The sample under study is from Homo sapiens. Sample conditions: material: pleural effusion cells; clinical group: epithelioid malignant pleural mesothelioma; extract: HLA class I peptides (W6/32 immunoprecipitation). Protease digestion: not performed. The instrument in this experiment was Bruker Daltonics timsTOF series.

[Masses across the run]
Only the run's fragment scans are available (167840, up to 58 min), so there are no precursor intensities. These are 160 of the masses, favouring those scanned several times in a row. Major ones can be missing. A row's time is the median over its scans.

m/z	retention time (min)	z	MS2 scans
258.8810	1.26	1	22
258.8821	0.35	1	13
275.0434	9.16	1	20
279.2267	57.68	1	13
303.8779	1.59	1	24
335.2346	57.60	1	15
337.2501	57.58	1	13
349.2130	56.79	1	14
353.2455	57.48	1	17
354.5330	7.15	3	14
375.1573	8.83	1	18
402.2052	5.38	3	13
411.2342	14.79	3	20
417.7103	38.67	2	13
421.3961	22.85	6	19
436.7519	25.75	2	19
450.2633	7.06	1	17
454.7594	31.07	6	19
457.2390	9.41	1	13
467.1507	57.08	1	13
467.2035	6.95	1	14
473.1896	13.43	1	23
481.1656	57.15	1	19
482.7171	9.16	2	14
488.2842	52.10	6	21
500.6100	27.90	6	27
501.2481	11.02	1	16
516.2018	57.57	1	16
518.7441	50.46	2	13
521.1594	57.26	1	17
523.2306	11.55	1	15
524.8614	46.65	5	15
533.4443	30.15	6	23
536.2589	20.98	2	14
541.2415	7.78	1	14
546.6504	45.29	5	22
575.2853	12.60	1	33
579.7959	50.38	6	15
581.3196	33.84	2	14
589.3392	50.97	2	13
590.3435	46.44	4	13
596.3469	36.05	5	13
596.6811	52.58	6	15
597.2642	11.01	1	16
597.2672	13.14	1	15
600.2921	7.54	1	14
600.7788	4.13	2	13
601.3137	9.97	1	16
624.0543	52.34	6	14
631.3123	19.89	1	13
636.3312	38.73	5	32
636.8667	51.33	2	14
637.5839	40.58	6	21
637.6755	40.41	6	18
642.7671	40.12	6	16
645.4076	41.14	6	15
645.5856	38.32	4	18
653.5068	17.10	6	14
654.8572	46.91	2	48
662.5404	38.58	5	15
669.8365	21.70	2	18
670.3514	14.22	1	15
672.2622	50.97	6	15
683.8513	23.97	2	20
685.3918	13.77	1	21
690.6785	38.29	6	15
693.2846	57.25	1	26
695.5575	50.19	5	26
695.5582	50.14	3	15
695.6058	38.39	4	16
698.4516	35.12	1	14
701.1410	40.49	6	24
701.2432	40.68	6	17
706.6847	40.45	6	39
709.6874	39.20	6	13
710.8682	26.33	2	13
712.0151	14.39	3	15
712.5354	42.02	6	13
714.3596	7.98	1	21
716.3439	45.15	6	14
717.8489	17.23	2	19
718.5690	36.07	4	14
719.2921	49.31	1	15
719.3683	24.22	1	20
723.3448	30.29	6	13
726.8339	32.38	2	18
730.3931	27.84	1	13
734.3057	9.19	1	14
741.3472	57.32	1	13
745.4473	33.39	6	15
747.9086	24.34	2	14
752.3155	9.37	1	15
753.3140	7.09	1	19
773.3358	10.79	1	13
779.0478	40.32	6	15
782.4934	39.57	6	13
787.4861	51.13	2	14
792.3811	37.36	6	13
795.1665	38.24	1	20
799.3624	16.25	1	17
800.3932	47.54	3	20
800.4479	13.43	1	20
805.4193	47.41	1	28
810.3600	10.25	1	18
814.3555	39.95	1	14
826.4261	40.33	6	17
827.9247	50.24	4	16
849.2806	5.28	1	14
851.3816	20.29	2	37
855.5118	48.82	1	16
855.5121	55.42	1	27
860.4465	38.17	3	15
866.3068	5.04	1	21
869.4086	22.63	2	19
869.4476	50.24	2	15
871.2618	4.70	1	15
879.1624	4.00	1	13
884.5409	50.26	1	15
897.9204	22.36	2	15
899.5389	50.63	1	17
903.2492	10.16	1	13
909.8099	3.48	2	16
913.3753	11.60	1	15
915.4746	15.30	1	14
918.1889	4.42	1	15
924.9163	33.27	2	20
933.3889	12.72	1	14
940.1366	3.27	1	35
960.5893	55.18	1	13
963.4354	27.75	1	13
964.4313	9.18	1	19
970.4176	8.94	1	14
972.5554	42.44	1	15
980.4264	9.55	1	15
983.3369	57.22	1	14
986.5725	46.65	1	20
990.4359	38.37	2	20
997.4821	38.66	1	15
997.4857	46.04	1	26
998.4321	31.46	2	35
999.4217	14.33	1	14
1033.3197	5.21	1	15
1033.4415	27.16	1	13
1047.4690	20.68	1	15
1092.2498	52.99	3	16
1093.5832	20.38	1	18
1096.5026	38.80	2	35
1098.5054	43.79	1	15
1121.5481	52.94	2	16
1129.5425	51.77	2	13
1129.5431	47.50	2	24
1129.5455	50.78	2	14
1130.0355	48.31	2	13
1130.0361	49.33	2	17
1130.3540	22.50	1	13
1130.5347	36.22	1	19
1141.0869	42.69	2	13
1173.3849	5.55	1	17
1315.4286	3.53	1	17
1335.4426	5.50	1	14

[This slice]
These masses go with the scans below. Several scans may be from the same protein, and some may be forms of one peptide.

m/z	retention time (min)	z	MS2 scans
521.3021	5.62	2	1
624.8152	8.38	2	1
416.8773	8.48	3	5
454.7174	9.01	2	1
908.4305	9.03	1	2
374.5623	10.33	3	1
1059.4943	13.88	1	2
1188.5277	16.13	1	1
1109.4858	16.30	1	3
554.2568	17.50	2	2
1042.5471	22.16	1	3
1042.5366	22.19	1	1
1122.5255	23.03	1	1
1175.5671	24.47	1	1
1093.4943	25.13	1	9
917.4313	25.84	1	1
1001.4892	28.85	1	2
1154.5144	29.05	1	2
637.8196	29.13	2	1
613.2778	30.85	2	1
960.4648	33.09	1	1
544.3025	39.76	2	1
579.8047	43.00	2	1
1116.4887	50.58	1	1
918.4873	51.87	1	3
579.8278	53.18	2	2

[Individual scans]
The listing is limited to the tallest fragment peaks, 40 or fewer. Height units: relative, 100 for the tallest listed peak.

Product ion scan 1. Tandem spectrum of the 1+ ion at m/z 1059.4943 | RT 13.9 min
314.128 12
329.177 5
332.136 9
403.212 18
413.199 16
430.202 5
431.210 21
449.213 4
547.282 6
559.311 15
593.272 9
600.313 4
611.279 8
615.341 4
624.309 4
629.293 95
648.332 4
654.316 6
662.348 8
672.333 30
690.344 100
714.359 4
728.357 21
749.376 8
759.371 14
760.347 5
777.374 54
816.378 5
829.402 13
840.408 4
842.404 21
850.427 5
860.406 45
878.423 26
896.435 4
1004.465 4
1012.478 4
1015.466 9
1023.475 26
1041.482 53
Assignment: ETTVKMSTY (0.99)
From: Endoplasmic reticulum aminopeptidase 2 (ERAP2, Q6P179)
Fragment annotation:
403.212  a4
413.199  b4-H2O
431.210  b4
559.311  b5
611.279  y5-H2O
629.293  y5
662.348  a6
672.333  b6-H2O
690.344  b6
728.357  y6
749.376  a7
759.371  b7-H2O
760.347  b7-NH3
777.374  b7
829.402  y7
850.427  a8
860.406  b8-H2O
878.423  b8
1041.482  parent-H2O

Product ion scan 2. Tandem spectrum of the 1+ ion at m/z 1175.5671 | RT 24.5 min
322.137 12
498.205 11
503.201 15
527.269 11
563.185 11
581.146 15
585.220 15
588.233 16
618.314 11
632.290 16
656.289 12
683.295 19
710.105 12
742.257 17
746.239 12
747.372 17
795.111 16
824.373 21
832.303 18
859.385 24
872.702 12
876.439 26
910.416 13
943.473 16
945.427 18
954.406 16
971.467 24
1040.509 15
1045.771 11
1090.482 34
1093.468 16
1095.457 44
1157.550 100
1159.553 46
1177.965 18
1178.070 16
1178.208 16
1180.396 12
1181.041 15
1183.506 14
Assignment: EVAEESGRLW (0.90)
From: Thioredoxin domain-containing protein 15 (TXNDC15, Q96J42)
Fragment annotation:
618.314  y5
747.372  y6
859.385  y7-NH3
876.439  y7
943.473  a9
971.467  b9
1157.550  parent-H2O

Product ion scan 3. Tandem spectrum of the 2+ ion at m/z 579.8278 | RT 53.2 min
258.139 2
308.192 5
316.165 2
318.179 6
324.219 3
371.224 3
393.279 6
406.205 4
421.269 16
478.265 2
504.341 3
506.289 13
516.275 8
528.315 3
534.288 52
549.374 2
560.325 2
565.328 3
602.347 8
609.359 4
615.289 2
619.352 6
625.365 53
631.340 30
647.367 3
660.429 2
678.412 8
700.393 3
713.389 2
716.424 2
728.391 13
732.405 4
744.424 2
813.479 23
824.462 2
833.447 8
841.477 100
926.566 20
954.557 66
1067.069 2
Assignment: KEYIPPLIW (0.99)
From: Monoacylglycerol lipase ABHD2 (ABHD2, P08910)
Fragment annotation:
308.192  internal IPP
318.179  y2
506.289  a4
516.275  b4-H2O
528.315  y4
534.288  b4
625.365  y5
631.340  b5
700.393  a6
728.391  b6
813.479  a7
841.477  b7
926.566  a8
954.557  b8

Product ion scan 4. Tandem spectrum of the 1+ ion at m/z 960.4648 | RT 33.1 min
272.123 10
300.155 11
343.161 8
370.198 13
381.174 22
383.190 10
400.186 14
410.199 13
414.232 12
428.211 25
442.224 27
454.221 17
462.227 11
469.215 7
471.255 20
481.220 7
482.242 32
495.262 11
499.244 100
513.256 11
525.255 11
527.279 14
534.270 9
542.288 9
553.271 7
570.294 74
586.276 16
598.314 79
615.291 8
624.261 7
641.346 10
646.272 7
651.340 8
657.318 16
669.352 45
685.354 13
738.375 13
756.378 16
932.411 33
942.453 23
Assignment: GVAAEAVASW (0.99)
From: Molybdate-anion transporter (MFSD5, Q6N075)
Fragment annotation:
272.123  internal AAE
300.155  internal EAV
343.161  internal AAEA
410.199  b5-H2O
428.211  b5
462.227  y4
471.255  a6
499.244  b6
598.314  b7
641.346  a8
651.340  b8-H2O
669.352  b8
738.375  b9-H2O
756.378  b9
942.453  parent-H2O

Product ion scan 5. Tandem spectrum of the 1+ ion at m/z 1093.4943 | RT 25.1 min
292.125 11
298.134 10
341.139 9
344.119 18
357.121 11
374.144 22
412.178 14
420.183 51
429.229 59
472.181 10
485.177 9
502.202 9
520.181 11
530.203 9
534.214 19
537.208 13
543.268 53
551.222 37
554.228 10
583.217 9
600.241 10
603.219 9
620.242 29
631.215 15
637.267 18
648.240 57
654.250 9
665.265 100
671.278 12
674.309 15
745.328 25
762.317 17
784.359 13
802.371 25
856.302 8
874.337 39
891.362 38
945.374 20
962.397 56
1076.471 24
Assignment: YQQMNPEAL (0.99)
From: Transcription factor MafB (MAFB, Q9Y5Q3)
Fragment annotation:
292.125  b2
298.134  internal PEA
341.139  internal NPE
374.144  internal QMN
412.178  internal NPEA
420.183  b3
429.229  y4
472.181  internal MNPE
502.202  internal QQMN
543.268  y5
551.222  b4
637.267  a5
648.240  b5-NH3
665.265  b5
674.309  y6
762.317  b6
784.359  y7-H2O
802.371  y7
874.337  b7-NH3
891.362  b7
945.374  b8-NH3
962.397  b8
1076.471  parent-NH3

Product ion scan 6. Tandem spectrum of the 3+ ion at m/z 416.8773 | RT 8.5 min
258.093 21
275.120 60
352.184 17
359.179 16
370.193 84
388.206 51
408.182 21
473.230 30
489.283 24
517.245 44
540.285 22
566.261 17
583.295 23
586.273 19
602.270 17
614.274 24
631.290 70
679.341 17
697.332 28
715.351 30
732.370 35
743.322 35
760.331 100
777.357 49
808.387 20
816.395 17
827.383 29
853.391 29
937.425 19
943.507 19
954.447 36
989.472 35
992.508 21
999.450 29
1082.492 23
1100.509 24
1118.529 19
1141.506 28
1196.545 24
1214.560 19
Assignment: HHLENEKTQL (0.99)
From: Transcription factor MafB (MAFB, Q9Y5Q3)
Fragment annotation:
275.120  b2
370.193  b3-H2O
388.206  b3
473.230  internal NEKT
517.245  b4
631.290  b5
715.351  y6-NH3
760.331  b6
989.472  b8
1100.509  b9-NH3

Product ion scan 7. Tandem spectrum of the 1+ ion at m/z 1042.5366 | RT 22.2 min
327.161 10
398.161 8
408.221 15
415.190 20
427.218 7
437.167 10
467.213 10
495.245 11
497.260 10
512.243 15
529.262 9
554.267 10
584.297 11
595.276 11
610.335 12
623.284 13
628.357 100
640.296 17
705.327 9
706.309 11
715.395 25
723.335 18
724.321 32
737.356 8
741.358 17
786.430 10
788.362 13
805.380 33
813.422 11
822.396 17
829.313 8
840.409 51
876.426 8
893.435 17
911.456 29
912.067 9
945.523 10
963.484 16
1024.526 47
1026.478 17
Assignment: QQASPQTVAL (0.99)
From: E1A-binding protein p400 (EP400, Q96L91)
Fragment annotation:
327.161  internal PQT
415.190  b4
512.243  b5
610.335  y6-H2O
623.284  b6-NH3
628.357  y6
640.296  b6
715.395  y7
723.335  b7-H2O
724.321  b7-NH3
741.358  b7
786.430  y8
822.396  b8-H2O
840.409  b8
893.435  b9-H2O
911.456  b9
1024.526  parent-H2O

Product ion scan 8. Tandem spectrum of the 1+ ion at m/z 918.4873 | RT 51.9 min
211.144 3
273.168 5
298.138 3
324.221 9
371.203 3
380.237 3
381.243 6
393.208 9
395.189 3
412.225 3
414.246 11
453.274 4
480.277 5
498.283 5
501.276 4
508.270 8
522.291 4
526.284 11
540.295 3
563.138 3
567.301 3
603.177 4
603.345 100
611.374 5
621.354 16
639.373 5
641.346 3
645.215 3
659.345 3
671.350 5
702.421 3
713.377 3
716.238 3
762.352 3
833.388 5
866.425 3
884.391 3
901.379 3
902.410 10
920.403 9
Assignment: ESVPIIGGF (0.98)
From: Protein PHTF1 (PHTF1, Q9UMS5)
Fragment annotation:
211.144  internal PI
324.221  internal PII
381.243  internal PIIG
393.208  y4
395.189  b4-H2O
498.283  a5
508.270  b5-H2O
526.284  b5
603.345  y6
611.374  a6
621.354  b6-H2O
639.373  b6
702.421  y7

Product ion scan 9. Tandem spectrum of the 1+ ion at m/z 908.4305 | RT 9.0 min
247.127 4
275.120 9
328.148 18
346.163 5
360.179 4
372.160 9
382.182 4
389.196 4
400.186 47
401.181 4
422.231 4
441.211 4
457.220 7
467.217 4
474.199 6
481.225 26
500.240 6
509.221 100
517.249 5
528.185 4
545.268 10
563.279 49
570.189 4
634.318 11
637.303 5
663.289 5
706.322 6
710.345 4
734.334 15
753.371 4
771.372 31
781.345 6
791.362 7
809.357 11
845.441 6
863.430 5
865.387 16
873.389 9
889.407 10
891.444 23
Assignment: HHAYPGAGV (0.99)
From: Transcription factor MafB (MAFB, Q9Y5Q3)
Fragment annotation:
247.127  a2
275.120  b2
346.163  b3
372.160  internal HAY
481.225  a4
509.221  b4
563.279  y6
634.318  y7
663.289  b6
734.334  b7
771.372  y8
791.362  b8

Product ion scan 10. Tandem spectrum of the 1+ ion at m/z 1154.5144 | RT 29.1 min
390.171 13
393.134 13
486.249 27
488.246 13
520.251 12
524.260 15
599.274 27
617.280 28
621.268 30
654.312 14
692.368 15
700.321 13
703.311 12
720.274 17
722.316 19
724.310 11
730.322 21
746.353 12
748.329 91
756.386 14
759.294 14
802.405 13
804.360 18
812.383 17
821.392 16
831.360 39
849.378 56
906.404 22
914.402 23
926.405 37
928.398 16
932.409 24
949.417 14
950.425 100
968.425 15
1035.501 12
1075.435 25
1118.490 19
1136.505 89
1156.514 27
Assignment: EVKEMMTTW (0.99)
From: Endoplasmic reticulum aminopeptidase 2 (ERAP2, Q6P179)
Fragment annotation:
486.249  b4
488.246  internal VKEM
599.274  b5-H2O
730.322  b6-H2O
748.329  b6
821.392  a7
831.360  b7-H2O
849.378  b7
926.405  y7
932.409  b8-H2O
950.425  b8
1136.505  parent-H2O

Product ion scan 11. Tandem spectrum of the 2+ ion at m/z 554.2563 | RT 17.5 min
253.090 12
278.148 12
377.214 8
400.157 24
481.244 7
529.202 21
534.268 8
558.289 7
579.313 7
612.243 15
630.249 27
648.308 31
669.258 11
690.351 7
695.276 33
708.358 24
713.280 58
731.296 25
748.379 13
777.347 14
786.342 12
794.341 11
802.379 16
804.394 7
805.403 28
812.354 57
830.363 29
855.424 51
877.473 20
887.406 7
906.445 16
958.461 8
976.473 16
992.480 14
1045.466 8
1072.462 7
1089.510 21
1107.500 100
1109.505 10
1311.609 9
Assignment: DHFETTVKM (0.99)
From: Endoplasmic reticulum aminopeptidase 2 (ERAP2, Q6P179)
Fragment annotation:
253.090  b2
278.148  y2
377.214  y3
400.157  b3
529.202  b4
579.313  y5
612.243  b5-H2O
630.249  b5
690.351  y6-H2O
708.358  y6
713.280  b6-H2O
731.296  b6
802.379  a7
812.354  b7-H2O
830.363  b7
855.424  y7
958.461  b8
992.480  y8
1107.500  parent

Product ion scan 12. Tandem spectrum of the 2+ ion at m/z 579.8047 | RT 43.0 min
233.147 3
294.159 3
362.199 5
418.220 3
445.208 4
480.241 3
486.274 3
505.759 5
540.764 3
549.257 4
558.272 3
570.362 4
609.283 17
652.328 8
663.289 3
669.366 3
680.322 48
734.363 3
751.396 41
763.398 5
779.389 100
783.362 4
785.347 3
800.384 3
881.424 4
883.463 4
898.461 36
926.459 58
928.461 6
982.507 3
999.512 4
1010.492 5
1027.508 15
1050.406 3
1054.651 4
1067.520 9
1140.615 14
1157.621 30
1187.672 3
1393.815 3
Assignment: RHWEAVFTL (0.99)
From: E1A-binding protein p400 (EP400, Q96L91)
Fragment annotation:
233.147  y2
294.159  b2
362.199  y3-H2O
480.241  b3
609.283  b4
652.328  a5
663.289  b5-NH3
680.322  b5
751.396  a6
779.389  b6
898.461  a7
926.459  b7
999.512  a8
1010.492  b8-NH3
1027.508  b8

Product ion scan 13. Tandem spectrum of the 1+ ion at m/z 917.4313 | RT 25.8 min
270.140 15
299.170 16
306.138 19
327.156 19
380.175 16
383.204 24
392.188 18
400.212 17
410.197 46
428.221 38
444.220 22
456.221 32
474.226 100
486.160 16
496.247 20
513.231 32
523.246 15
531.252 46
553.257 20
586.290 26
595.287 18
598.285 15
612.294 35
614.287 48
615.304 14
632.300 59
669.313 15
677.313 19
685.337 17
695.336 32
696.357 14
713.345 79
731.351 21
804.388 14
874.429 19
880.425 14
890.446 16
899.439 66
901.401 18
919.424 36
Assignment: GEVTGPATW (0.99)
From: snRNA-activating protein complex subunit 2 (SNAPC2, Q13487)
Fragment annotation:
270.140  internal PAT
306.138  y2
444.220  b5
456.221  y4-H2O
474.226  y4
513.231  y5-H2O
523.246  b6-H2O
531.252  y5
612.294  b7
614.287  y6-H2O
632.300  y6
685.337  a8
695.336  b8-H2O
713.345  b8
731.351  y7
899.439  parent-H2O

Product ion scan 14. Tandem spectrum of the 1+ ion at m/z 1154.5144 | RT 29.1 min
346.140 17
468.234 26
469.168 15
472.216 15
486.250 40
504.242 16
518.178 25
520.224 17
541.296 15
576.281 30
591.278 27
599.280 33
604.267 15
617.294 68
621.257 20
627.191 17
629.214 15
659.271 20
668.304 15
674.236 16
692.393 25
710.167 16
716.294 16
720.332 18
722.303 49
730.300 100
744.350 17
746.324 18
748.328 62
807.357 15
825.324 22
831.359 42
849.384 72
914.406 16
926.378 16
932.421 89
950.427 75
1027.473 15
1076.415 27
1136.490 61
Same precursor as scan 10 and at about the same time. Recurring here: scan 10's b4, b6, b7 and b8.
Assignment: EVKEMMTTW (0.99)
From: Endoplasmic reticulum aminopeptidase 2 (ERAP2, Q6P179)
Fragment annotation:
468.234  b4-H2O
486.250  b4
520.224  y4-H2O
599.280  b5-H2O
617.294  b5
720.332  a6
748.328  b6
831.359  b7-H2O
849.384  b7
932.421  b8-H2O
950.427  b8
1136.490  parent-H2O

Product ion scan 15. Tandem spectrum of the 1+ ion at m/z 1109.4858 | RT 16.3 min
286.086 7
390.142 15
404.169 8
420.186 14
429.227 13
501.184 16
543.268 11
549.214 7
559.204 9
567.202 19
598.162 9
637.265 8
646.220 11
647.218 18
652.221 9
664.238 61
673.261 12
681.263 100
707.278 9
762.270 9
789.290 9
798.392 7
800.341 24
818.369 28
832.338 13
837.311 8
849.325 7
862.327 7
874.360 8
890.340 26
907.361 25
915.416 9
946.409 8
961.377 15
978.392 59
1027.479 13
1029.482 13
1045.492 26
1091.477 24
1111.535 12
Compared with scan 5, this peptide measures about 15.99 Da heavier. Recurring here: scan 5's b3, y4 and y5. Shifted by that mass: scan 5's b4 to 567.202, b5 to 681.263, b7 to 907.361, b8 to 978.392, y7 to 818.369.
Assignment: YQQM(ox)NPEAL (0.99)
From: Transcription factor MafB (MAFB, Q9Y5Q3)
Fragment annotation:
390.142  internal QM(ox)N
420.186  b3
429.227  y4
543.268  y5
549.214  b4-H2O
567.202  b4
664.238  b5-NH3
673.261  y6-NH3
681.263  b5
800.341  y7-H2O
818.369  y7
890.340  b7-NH3
907.361  b7
946.409  y8
961.377  b8-NH3
978.392  b8
1045.492  parent-CH4SO
1091.477  parent-H2O

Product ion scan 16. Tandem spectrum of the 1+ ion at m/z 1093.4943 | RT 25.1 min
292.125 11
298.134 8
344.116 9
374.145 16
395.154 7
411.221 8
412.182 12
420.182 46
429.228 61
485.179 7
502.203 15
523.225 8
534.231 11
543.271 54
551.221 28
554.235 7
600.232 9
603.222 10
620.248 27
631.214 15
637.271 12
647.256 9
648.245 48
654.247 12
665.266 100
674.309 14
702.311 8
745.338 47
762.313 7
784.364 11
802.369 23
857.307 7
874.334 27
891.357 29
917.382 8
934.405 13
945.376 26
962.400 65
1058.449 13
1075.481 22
The same precursor as scan 5 and at about the same time. The peaks in common include scan 5's b5, b6, b7, b8, y4, y5, y6 and y7.
Assignment: YQQMNPEAL (0.99)
From: Transcription factor MafB (MAFB, Q9Y5Q3)
Fragment annotation:
292.125  b2
298.134  internal PEA
374.145  internal QMN
411.221  y4-H2O
412.182  internal NPEA
420.182  b3
429.228  y4
502.203  internal QQMN
523.225  a4
543.271  y5
551.221  b4
637.271  a5
647.256  b5-H2O
665.266  b5
674.309  y6
762.313  b6
802.369  y7
874.334  b7-NH3
891.357  b7
934.405  a8
962.400  b8
1075.481  parent-H2O

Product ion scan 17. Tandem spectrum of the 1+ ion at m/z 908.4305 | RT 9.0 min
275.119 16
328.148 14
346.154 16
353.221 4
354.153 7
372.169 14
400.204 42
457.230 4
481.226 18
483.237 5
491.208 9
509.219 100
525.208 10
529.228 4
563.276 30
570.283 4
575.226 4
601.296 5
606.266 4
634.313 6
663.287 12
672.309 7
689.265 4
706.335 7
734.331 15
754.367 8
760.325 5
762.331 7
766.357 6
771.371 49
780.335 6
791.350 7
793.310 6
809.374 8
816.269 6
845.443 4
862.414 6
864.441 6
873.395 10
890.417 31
Same precursor as scan 9 and at about the same time. Recurring here: that scan's b3, b4, b6, b7, b8, y6, y7 and y8.
Assignment: HHAYPGAGV (0.99)
From: Transcription factor MafB (MAFB, Q9Y5Q3)
Fragment annotation:
275.119  b2
346.154  b3
400.204  y5
481.226  a4
491.208  b4-H2O
509.219  b4
563.276  y6
606.266  b5
634.313  y7
663.287  b6
706.335  a7
734.331  b7
771.371  y8
791.350  b8
890.417  parent-H2O

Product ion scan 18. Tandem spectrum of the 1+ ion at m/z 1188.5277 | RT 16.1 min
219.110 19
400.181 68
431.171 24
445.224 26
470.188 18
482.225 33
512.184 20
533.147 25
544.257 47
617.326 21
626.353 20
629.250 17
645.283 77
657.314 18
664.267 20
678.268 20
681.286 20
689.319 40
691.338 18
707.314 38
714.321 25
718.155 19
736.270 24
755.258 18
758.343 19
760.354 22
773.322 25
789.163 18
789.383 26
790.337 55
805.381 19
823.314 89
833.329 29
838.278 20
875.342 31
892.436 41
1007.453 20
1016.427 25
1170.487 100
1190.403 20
Assignment: EETAIYKGDY (0.99)
From: Probable E3 ubiquitin-protein ligase HERC3 (HERC3, Q15034)
Fragment annotation:
431.171  b4
482.225  y4
544.257  b5
645.283  y5
689.319  b6-H2O
707.314  b6
892.436  b8
1007.453  b9

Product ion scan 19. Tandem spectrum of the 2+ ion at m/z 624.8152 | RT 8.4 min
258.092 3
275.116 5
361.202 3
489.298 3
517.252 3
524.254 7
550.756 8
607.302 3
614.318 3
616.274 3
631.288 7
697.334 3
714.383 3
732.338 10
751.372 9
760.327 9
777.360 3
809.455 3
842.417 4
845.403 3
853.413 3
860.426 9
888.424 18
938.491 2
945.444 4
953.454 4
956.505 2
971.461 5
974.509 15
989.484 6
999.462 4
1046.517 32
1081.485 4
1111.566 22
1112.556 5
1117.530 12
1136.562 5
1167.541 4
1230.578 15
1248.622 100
Same neutral mass as scan 6, at another charge and at about the same time. Recurring here: scan 6's b4, b5, b6 and b8.
Assignment: HHLENEKTQL (0.99)
From: Transcription factor MafB (MAFB, Q9Y5Q3)
Fragment annotation:
361.202  y3
489.298  y4
517.252  b4
550.756  b9-NH3++
631.288  b5
714.383  y6-H2O
732.338  a6
760.327  b6
860.426  a7
888.424  b7
956.505  y8-H2O
971.461  b8-H2O
974.509  y8
989.484  b8
1111.566  y9
1112.556  y9 isotope
1117.530  b9
1248.622  parent

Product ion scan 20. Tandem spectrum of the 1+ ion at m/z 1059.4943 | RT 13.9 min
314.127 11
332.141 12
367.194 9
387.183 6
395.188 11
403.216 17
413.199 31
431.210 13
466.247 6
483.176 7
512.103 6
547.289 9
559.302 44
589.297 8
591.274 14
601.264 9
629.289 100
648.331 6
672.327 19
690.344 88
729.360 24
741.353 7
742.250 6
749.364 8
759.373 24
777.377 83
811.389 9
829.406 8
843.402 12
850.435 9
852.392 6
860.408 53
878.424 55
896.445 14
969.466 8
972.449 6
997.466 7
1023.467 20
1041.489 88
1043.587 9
The same precursor as scan 1 and at about the same time. Recurring here: scan 1's b4, b5, b6, b7, b8, y5 and y7.
Assignment: ETTVKMSTY (0.99)
From: Endoplasmic reticulum aminopeptidase 2 (ERAP2, Q6P179)
Fragment annotation:
332.141  b3
403.216  a4
413.199  b4-H2O
431.210  b4
559.302  b5
629.289  y5
672.327  b6-H2O
690.344  b6
759.373  b7-H2O
777.377  b7
811.389  y7-H2O
829.406  y7
850.435  a8
860.408  b8-H2O
878.424  b8
1041.489  parent-H2O

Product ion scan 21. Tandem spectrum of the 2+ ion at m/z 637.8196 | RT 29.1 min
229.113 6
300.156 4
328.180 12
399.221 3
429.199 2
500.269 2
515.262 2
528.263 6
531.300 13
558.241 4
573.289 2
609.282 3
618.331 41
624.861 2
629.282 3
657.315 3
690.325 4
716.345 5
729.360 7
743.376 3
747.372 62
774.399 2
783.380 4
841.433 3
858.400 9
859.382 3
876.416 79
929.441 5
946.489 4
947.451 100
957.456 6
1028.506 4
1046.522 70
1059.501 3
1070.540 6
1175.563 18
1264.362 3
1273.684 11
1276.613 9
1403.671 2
Assignment: VEVAEESGRLW (0.99)
From: Thioredoxin domain-containing protein 15 (TXNDC15, Q96J42)
Fragment annotation:
229.113  internal EV
300.156  internal EVA
399.221  b4
429.199  internal EVAE
500.269  a5
528.263  b5
531.300  y4
618.331  y5
729.360  y6-H2O
747.372  y6
858.400  y7-H2O
859.382  y7-NH3
876.416  y7
929.441  y8-H2O
947.451  y8
957.456  b9
1028.506  y9-H2O
1046.522  y9
1070.540  b10
1175.563  y10

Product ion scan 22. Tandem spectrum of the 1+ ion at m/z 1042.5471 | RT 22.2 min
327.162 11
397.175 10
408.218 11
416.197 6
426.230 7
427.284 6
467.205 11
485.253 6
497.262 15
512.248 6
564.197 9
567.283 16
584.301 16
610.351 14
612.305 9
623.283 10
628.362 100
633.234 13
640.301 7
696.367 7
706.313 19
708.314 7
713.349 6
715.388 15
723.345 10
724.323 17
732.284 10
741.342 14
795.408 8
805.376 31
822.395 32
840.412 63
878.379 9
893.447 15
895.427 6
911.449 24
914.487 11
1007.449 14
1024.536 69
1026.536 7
Same precursor as scan 7 and at about the same time. The peaks in common include scan 7's b5, b6, b7, b8, b9, y6 and y7.
Assignment: QQASPQTVAL (0.99)
From: E1A-binding protein p400 (EP400, Q96L91)
Fragment annotation:
327.162  internal PQT
426.230  internal PQTV
497.262  internal PQTVA
512.248  b5
610.351  y6-H2O
612.305  a6
623.283  b6-NH3
628.362  y6
640.301  b6
713.349  a7
715.388  y7
723.345  b7-H2O
724.323  b7-NH3
741.342  b7
822.395  b8-H2O
840.412  b8
893.447  b9-H2O
911.449  b9
914.487  y9
1024.536  parent-H2O

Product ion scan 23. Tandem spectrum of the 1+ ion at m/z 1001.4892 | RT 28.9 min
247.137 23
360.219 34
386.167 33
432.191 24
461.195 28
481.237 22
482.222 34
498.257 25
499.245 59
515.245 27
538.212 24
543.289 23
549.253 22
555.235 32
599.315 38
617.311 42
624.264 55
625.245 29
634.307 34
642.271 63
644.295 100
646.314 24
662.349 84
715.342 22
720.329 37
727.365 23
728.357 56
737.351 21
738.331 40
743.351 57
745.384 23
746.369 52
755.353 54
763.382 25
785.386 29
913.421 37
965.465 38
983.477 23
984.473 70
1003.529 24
Assignment: FVISNTTGY (0.99)
From: Protein farnesyltransferase/geranylgeranyltransferase type-1 subunit alpha (FNTA, P49354)
Fragment annotation:
247.137  b2
360.219  b3
538.212  y5-NH3
543.289  b5-H2O
555.235  y5
624.264  y6-H2O
625.245  y6-NH3
642.271  y6
662.349  b6
737.351  y7-H2O
738.331  y7-NH3
745.384  b7-H2O
746.369  b7-NH3
755.353  y7
763.382  b7
983.477  parent-H2O
984.473  parent-NH3

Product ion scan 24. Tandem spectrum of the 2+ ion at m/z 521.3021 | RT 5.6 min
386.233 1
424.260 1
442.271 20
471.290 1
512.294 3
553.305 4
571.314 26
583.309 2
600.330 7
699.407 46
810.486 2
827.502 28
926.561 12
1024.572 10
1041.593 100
Assignment: DVKKEPLGR (0.99)
From: Transcription factor MafB (MAFB, Q9Y5Q3)
Fragment annotation:
386.233  internal KKE
424.260  y4-H2O
442.271  y4
471.290  b4
512.294  parent-H2O++
553.305  y5-H2O
571.314  y5
583.309  b5-NH3
600.330  b5
699.407  y6
827.502  y7
926.561  y8
1041.593  parent

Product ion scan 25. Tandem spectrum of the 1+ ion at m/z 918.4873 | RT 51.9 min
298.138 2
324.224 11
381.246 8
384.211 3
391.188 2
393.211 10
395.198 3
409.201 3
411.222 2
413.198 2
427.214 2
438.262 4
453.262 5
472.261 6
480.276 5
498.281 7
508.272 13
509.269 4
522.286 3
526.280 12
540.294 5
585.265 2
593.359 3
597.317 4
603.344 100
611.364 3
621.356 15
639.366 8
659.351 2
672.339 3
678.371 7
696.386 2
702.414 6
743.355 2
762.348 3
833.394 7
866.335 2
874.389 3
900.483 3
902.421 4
The same precursor as scan 8 and at about the same time. Shared peaks include that scan's b5, b6, y4, y6 and y7.
Assignment: ESVPIIGGF (0.99)
From: Protein PHTF1 (PHTF1, Q9UMS5)
Fragment annotation:
324.224  internal PII
381.246  internal PIIG
393.211  y4
413.198  b4
438.262  internal PIIGG
498.281  a5
508.272  b5-H2O
509.269  b5-H2O isotope
526.280  b5
603.344  y6
611.364  a6
621.356  b6-H2O
639.366  b6
678.371  b7-H2O
696.386  b7
702.414  y7
900.483  parent-H2O

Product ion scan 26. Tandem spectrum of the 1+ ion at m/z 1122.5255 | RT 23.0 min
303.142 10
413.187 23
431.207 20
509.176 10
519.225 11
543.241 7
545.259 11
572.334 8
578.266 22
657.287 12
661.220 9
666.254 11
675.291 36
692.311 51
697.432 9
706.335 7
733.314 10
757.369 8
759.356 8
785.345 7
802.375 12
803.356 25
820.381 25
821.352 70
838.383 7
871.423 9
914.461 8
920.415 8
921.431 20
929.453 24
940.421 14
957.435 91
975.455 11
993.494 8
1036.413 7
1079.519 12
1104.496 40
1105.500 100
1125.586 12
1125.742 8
Assignment: TTVENFQHF (0.90)
From: Ubiquitin-like modifier-activating enzyme 5 (UBA5, Q9GZZ9)
Fragment annotation:
303.142  y2
413.187  y3-H2O
431.207  b4
545.259  b5
578.266  y4
675.291  b6-NH3
692.311  b6
802.375  b7-H2O
803.356  b7-NH3
820.381  b7
821.352  y6
920.415  y7
940.421  b8-NH3
957.435  b8
1104.496  parent-H2O
1105.500  parent-NH3

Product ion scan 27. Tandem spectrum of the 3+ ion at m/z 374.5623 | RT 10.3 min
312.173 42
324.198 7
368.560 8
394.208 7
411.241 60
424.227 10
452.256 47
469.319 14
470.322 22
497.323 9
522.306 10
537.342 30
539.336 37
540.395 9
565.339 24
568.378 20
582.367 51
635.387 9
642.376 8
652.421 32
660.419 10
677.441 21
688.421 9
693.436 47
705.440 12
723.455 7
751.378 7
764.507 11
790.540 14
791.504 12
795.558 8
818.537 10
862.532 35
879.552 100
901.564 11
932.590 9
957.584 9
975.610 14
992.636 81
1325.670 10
Assignment: ELARLKVHR (0.99)
From: 28S rRNA (cytosine-C(5))-methyltransferase (NSUN5, Q96P11)
Fragment annotation:
312.173  y2
368.560  parent-H2O+++
411.241  y3
452.256  b4-H2O
469.319  internal ARLK
522.306  y4-NH3
539.336  y4
565.339  b5-H2O
635.387  y5-NH3
652.421  y5
693.436  b6-H2O
862.532  y7-NH3
879.552  y7
975.610  y8-NH3
992.636  y8

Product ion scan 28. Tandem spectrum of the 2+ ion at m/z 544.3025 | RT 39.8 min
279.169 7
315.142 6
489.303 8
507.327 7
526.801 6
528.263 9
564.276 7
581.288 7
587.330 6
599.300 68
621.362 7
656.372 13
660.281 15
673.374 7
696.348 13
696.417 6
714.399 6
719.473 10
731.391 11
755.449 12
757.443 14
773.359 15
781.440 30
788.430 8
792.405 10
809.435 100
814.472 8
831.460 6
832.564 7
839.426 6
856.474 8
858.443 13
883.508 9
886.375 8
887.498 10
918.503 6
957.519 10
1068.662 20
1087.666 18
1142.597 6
Assignment: KVEQNPLFL (0.85); else VQSNAVPLFL (0.10)
The evidence is split between these peptides.
From: T cell receptor alpha variable 39 (TRAV39, A0A0B4J263)
Fragment annotation (best match):
279.169  y2
489.303  y4
581.288  b5-H2O
599.300  b5
696.348  b6
731.391  y6
781.440  a7
792.405  b7-NH3
809.435  b7

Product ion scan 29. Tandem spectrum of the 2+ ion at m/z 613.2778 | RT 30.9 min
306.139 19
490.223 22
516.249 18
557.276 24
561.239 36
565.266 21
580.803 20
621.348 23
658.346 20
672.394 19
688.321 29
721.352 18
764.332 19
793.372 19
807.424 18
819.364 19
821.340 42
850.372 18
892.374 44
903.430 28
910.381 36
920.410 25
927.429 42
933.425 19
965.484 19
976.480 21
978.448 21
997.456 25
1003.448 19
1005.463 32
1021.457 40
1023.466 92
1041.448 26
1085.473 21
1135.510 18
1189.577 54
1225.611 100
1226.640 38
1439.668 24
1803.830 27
Against scan 10, the neutral mass is about 71.03 Da heavier. Moved by the same mass: scan 10's b4 to 557.276 (b5 here), b6 to 819.364 (b7 here), b7 to 920.410 (b8 here), b8 to 1021.457 (b9 here).
Assignment: AEVKEMMTTW (0.99)
From: Endoplasmic reticulum aminopeptidase 2 (ERAP2, Q6P179)
Fragment annotation:
306.139  y2
557.276  b5
688.321  b6
819.364  b7
920.410  b8
1003.448  b9-H2O
1021.457  b9

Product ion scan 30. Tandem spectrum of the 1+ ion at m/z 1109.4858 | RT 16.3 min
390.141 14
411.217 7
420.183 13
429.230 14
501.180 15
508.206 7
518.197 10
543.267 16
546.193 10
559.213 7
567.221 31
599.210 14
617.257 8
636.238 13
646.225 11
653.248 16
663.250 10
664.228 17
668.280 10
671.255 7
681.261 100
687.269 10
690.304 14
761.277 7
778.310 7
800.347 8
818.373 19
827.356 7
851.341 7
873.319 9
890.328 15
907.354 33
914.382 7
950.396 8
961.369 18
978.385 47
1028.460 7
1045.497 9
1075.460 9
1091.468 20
The same precursor as scan 15 and at about the same time. Shared peaks include that scan's b3, b5, b7, b8, y4, y5 and y7.
Assignment: YQQM(ox)NPEAL (0.99)
From: Transcription factor MafB (MAFB, Q9Y5Q3)
Fragment annotation:
390.141  internal QM(ox)N
411.217  y4-H2O
420.183  b3
429.230  y4
518.197  internal QQM(ox)N
543.267  y5
567.221  b4
617.257  b5-CH4SO
663.250  b5-H2O
664.228  b5-NH3
681.261  b5
690.304  y6
761.277  b6-NH3
778.310  b6
800.347  y7-H2O
818.373  y7
890.328  b7-NH3
907.354  b7
914.382  b8-CH4SO
950.396  a8
961.369  b8-NH3
978.385  b8
1045.497  parent-CH4SO
1091.468  parent-H2O

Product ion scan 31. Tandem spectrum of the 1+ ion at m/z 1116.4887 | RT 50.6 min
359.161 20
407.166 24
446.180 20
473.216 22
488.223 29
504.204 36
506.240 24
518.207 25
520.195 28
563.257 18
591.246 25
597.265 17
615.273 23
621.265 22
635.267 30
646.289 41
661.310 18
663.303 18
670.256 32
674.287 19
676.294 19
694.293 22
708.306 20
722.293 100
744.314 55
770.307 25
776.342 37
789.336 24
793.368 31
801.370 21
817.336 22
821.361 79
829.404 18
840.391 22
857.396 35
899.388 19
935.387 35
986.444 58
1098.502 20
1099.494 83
Assignment: WEFGAMVNY (0.90)
From: Monoacylglycerol lipase ABHD2 (ABHD2, P08910)
Fragment annotation:
407.166  internal FGAM
520.195  b4
563.257  a5
591.246  b5
597.265  y5
694.293  a6
722.293  b6
793.368  a7
801.370  y7
821.361  b7
935.387  b8
1098.502  parent-H2O

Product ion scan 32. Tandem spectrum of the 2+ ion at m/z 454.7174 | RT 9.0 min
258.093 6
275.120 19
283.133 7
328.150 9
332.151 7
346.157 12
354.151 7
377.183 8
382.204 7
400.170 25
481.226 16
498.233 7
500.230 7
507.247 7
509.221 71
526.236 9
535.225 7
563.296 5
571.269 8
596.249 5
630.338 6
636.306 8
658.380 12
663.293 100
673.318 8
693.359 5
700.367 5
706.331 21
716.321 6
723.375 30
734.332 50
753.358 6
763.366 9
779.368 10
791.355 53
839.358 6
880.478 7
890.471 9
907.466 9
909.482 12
Same neutral mass as scan 9, at another charge and at about the same time. The peaks in common include that scan's b2, b3, b4, b6, b7 and b8.
Assignment: HHAYPGAGV (0.99)
From: Transcription factor MafB (MAFB, Q9Y5Q3)
Fragment annotation:
275.120  b2
283.133  internal PGAG
328.150  b3-H2O
332.151  b6++
346.157  b3
481.226  a4
509.221  b4
663.293  b6
706.331  a7
716.321  b7-H2O
734.332  b7
763.366  a8
791.355  b8

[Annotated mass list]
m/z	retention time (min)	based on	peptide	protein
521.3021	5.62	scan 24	DVKKEPLGR	MAFB
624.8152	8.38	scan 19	HHLENEKTQL	MAFB
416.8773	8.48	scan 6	HHLENEKTQL	MAFB
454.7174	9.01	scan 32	HHAYPGAGV	MAFB
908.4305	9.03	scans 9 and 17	HHAYPGAGV	MAFB
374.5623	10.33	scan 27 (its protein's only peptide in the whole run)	ELARLKVHR	NSUN5 (rests on one peptide)
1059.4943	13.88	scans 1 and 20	ETTVKMSTY	ERAP2
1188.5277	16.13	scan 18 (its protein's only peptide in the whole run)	EETAIYKGDY	HERC3 (rests on one peptide)
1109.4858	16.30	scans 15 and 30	YQQM(ox)NPEAL	MAFB
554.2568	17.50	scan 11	DHFETTVKM	ERAP2
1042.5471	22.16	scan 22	QQASPQTVAL	EP400
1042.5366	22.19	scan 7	QQASPQTVAL	EP400
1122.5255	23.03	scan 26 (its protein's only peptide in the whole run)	TTVENFQHF	UBA5 (rests on one peptide)
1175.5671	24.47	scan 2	EVAEESGRLW	TXNDC15
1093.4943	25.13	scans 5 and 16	YQQMNPEAL	MAFB
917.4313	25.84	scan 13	GEVTGPATW	SNAPC2
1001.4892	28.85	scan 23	FVISNTTGY	FNTA
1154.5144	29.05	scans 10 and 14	EVKEMMTTW	ERAP2
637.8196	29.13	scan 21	VEVAEESGRLW	TXNDC15
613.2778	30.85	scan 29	AEVKEMMTTW	ERAP2
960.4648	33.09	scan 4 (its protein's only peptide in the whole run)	GVAAEAVASW	MFSD5 (rests on one peptide)
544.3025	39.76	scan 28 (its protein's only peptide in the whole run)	KVEQNPLFL	TRAV39 (rests on one peptide)
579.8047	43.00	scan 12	RHWEAVFTL	EP400
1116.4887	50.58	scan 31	WEFGAMVNY	ABHD2
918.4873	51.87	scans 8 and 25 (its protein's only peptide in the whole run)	ESVPIIGGF	PHTF1 (rests on one peptide)
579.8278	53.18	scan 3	KEYIPPLIW	ABHD2

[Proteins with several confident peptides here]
- Scans 1, 10, 11, 14, 20 and 29: 4 peptides of Endoplasmic reticulum aminopeptidase 2 (ERAP2, Q6P179). These scans cover residues 251-262 and 532-541 of its 960 residues.
- Scans 2 and 21: 2 peptides of Thioredoxin domain-containing protein 15 (TXNDC15, Q96J42). These scans cover residues 33-43 of its 360 residues.
- Scans 3 and 31: 2 peptides of Monoacylglycerol lipase ABHD2 (ABHD2, P08910). These scans cover residues 64-72 and 183-191 of its 425 residues.
- Scans 5, 6, 9, 15, 16, 17, 19, 24, 30 and 32: 4 peptides of Transcription factor MafB (MAFB, Q9Y5Q3). These scans cover residues 30-38, 92-100, 142-150 and 264-273 of its 323 residues.
- Scans 7, 12 and 22: 2 peptides of E1A-binding protein p400 (EP400, Q96L91). These scans cover residues 1230-1238 and 3068-3077 of its 3159 residues.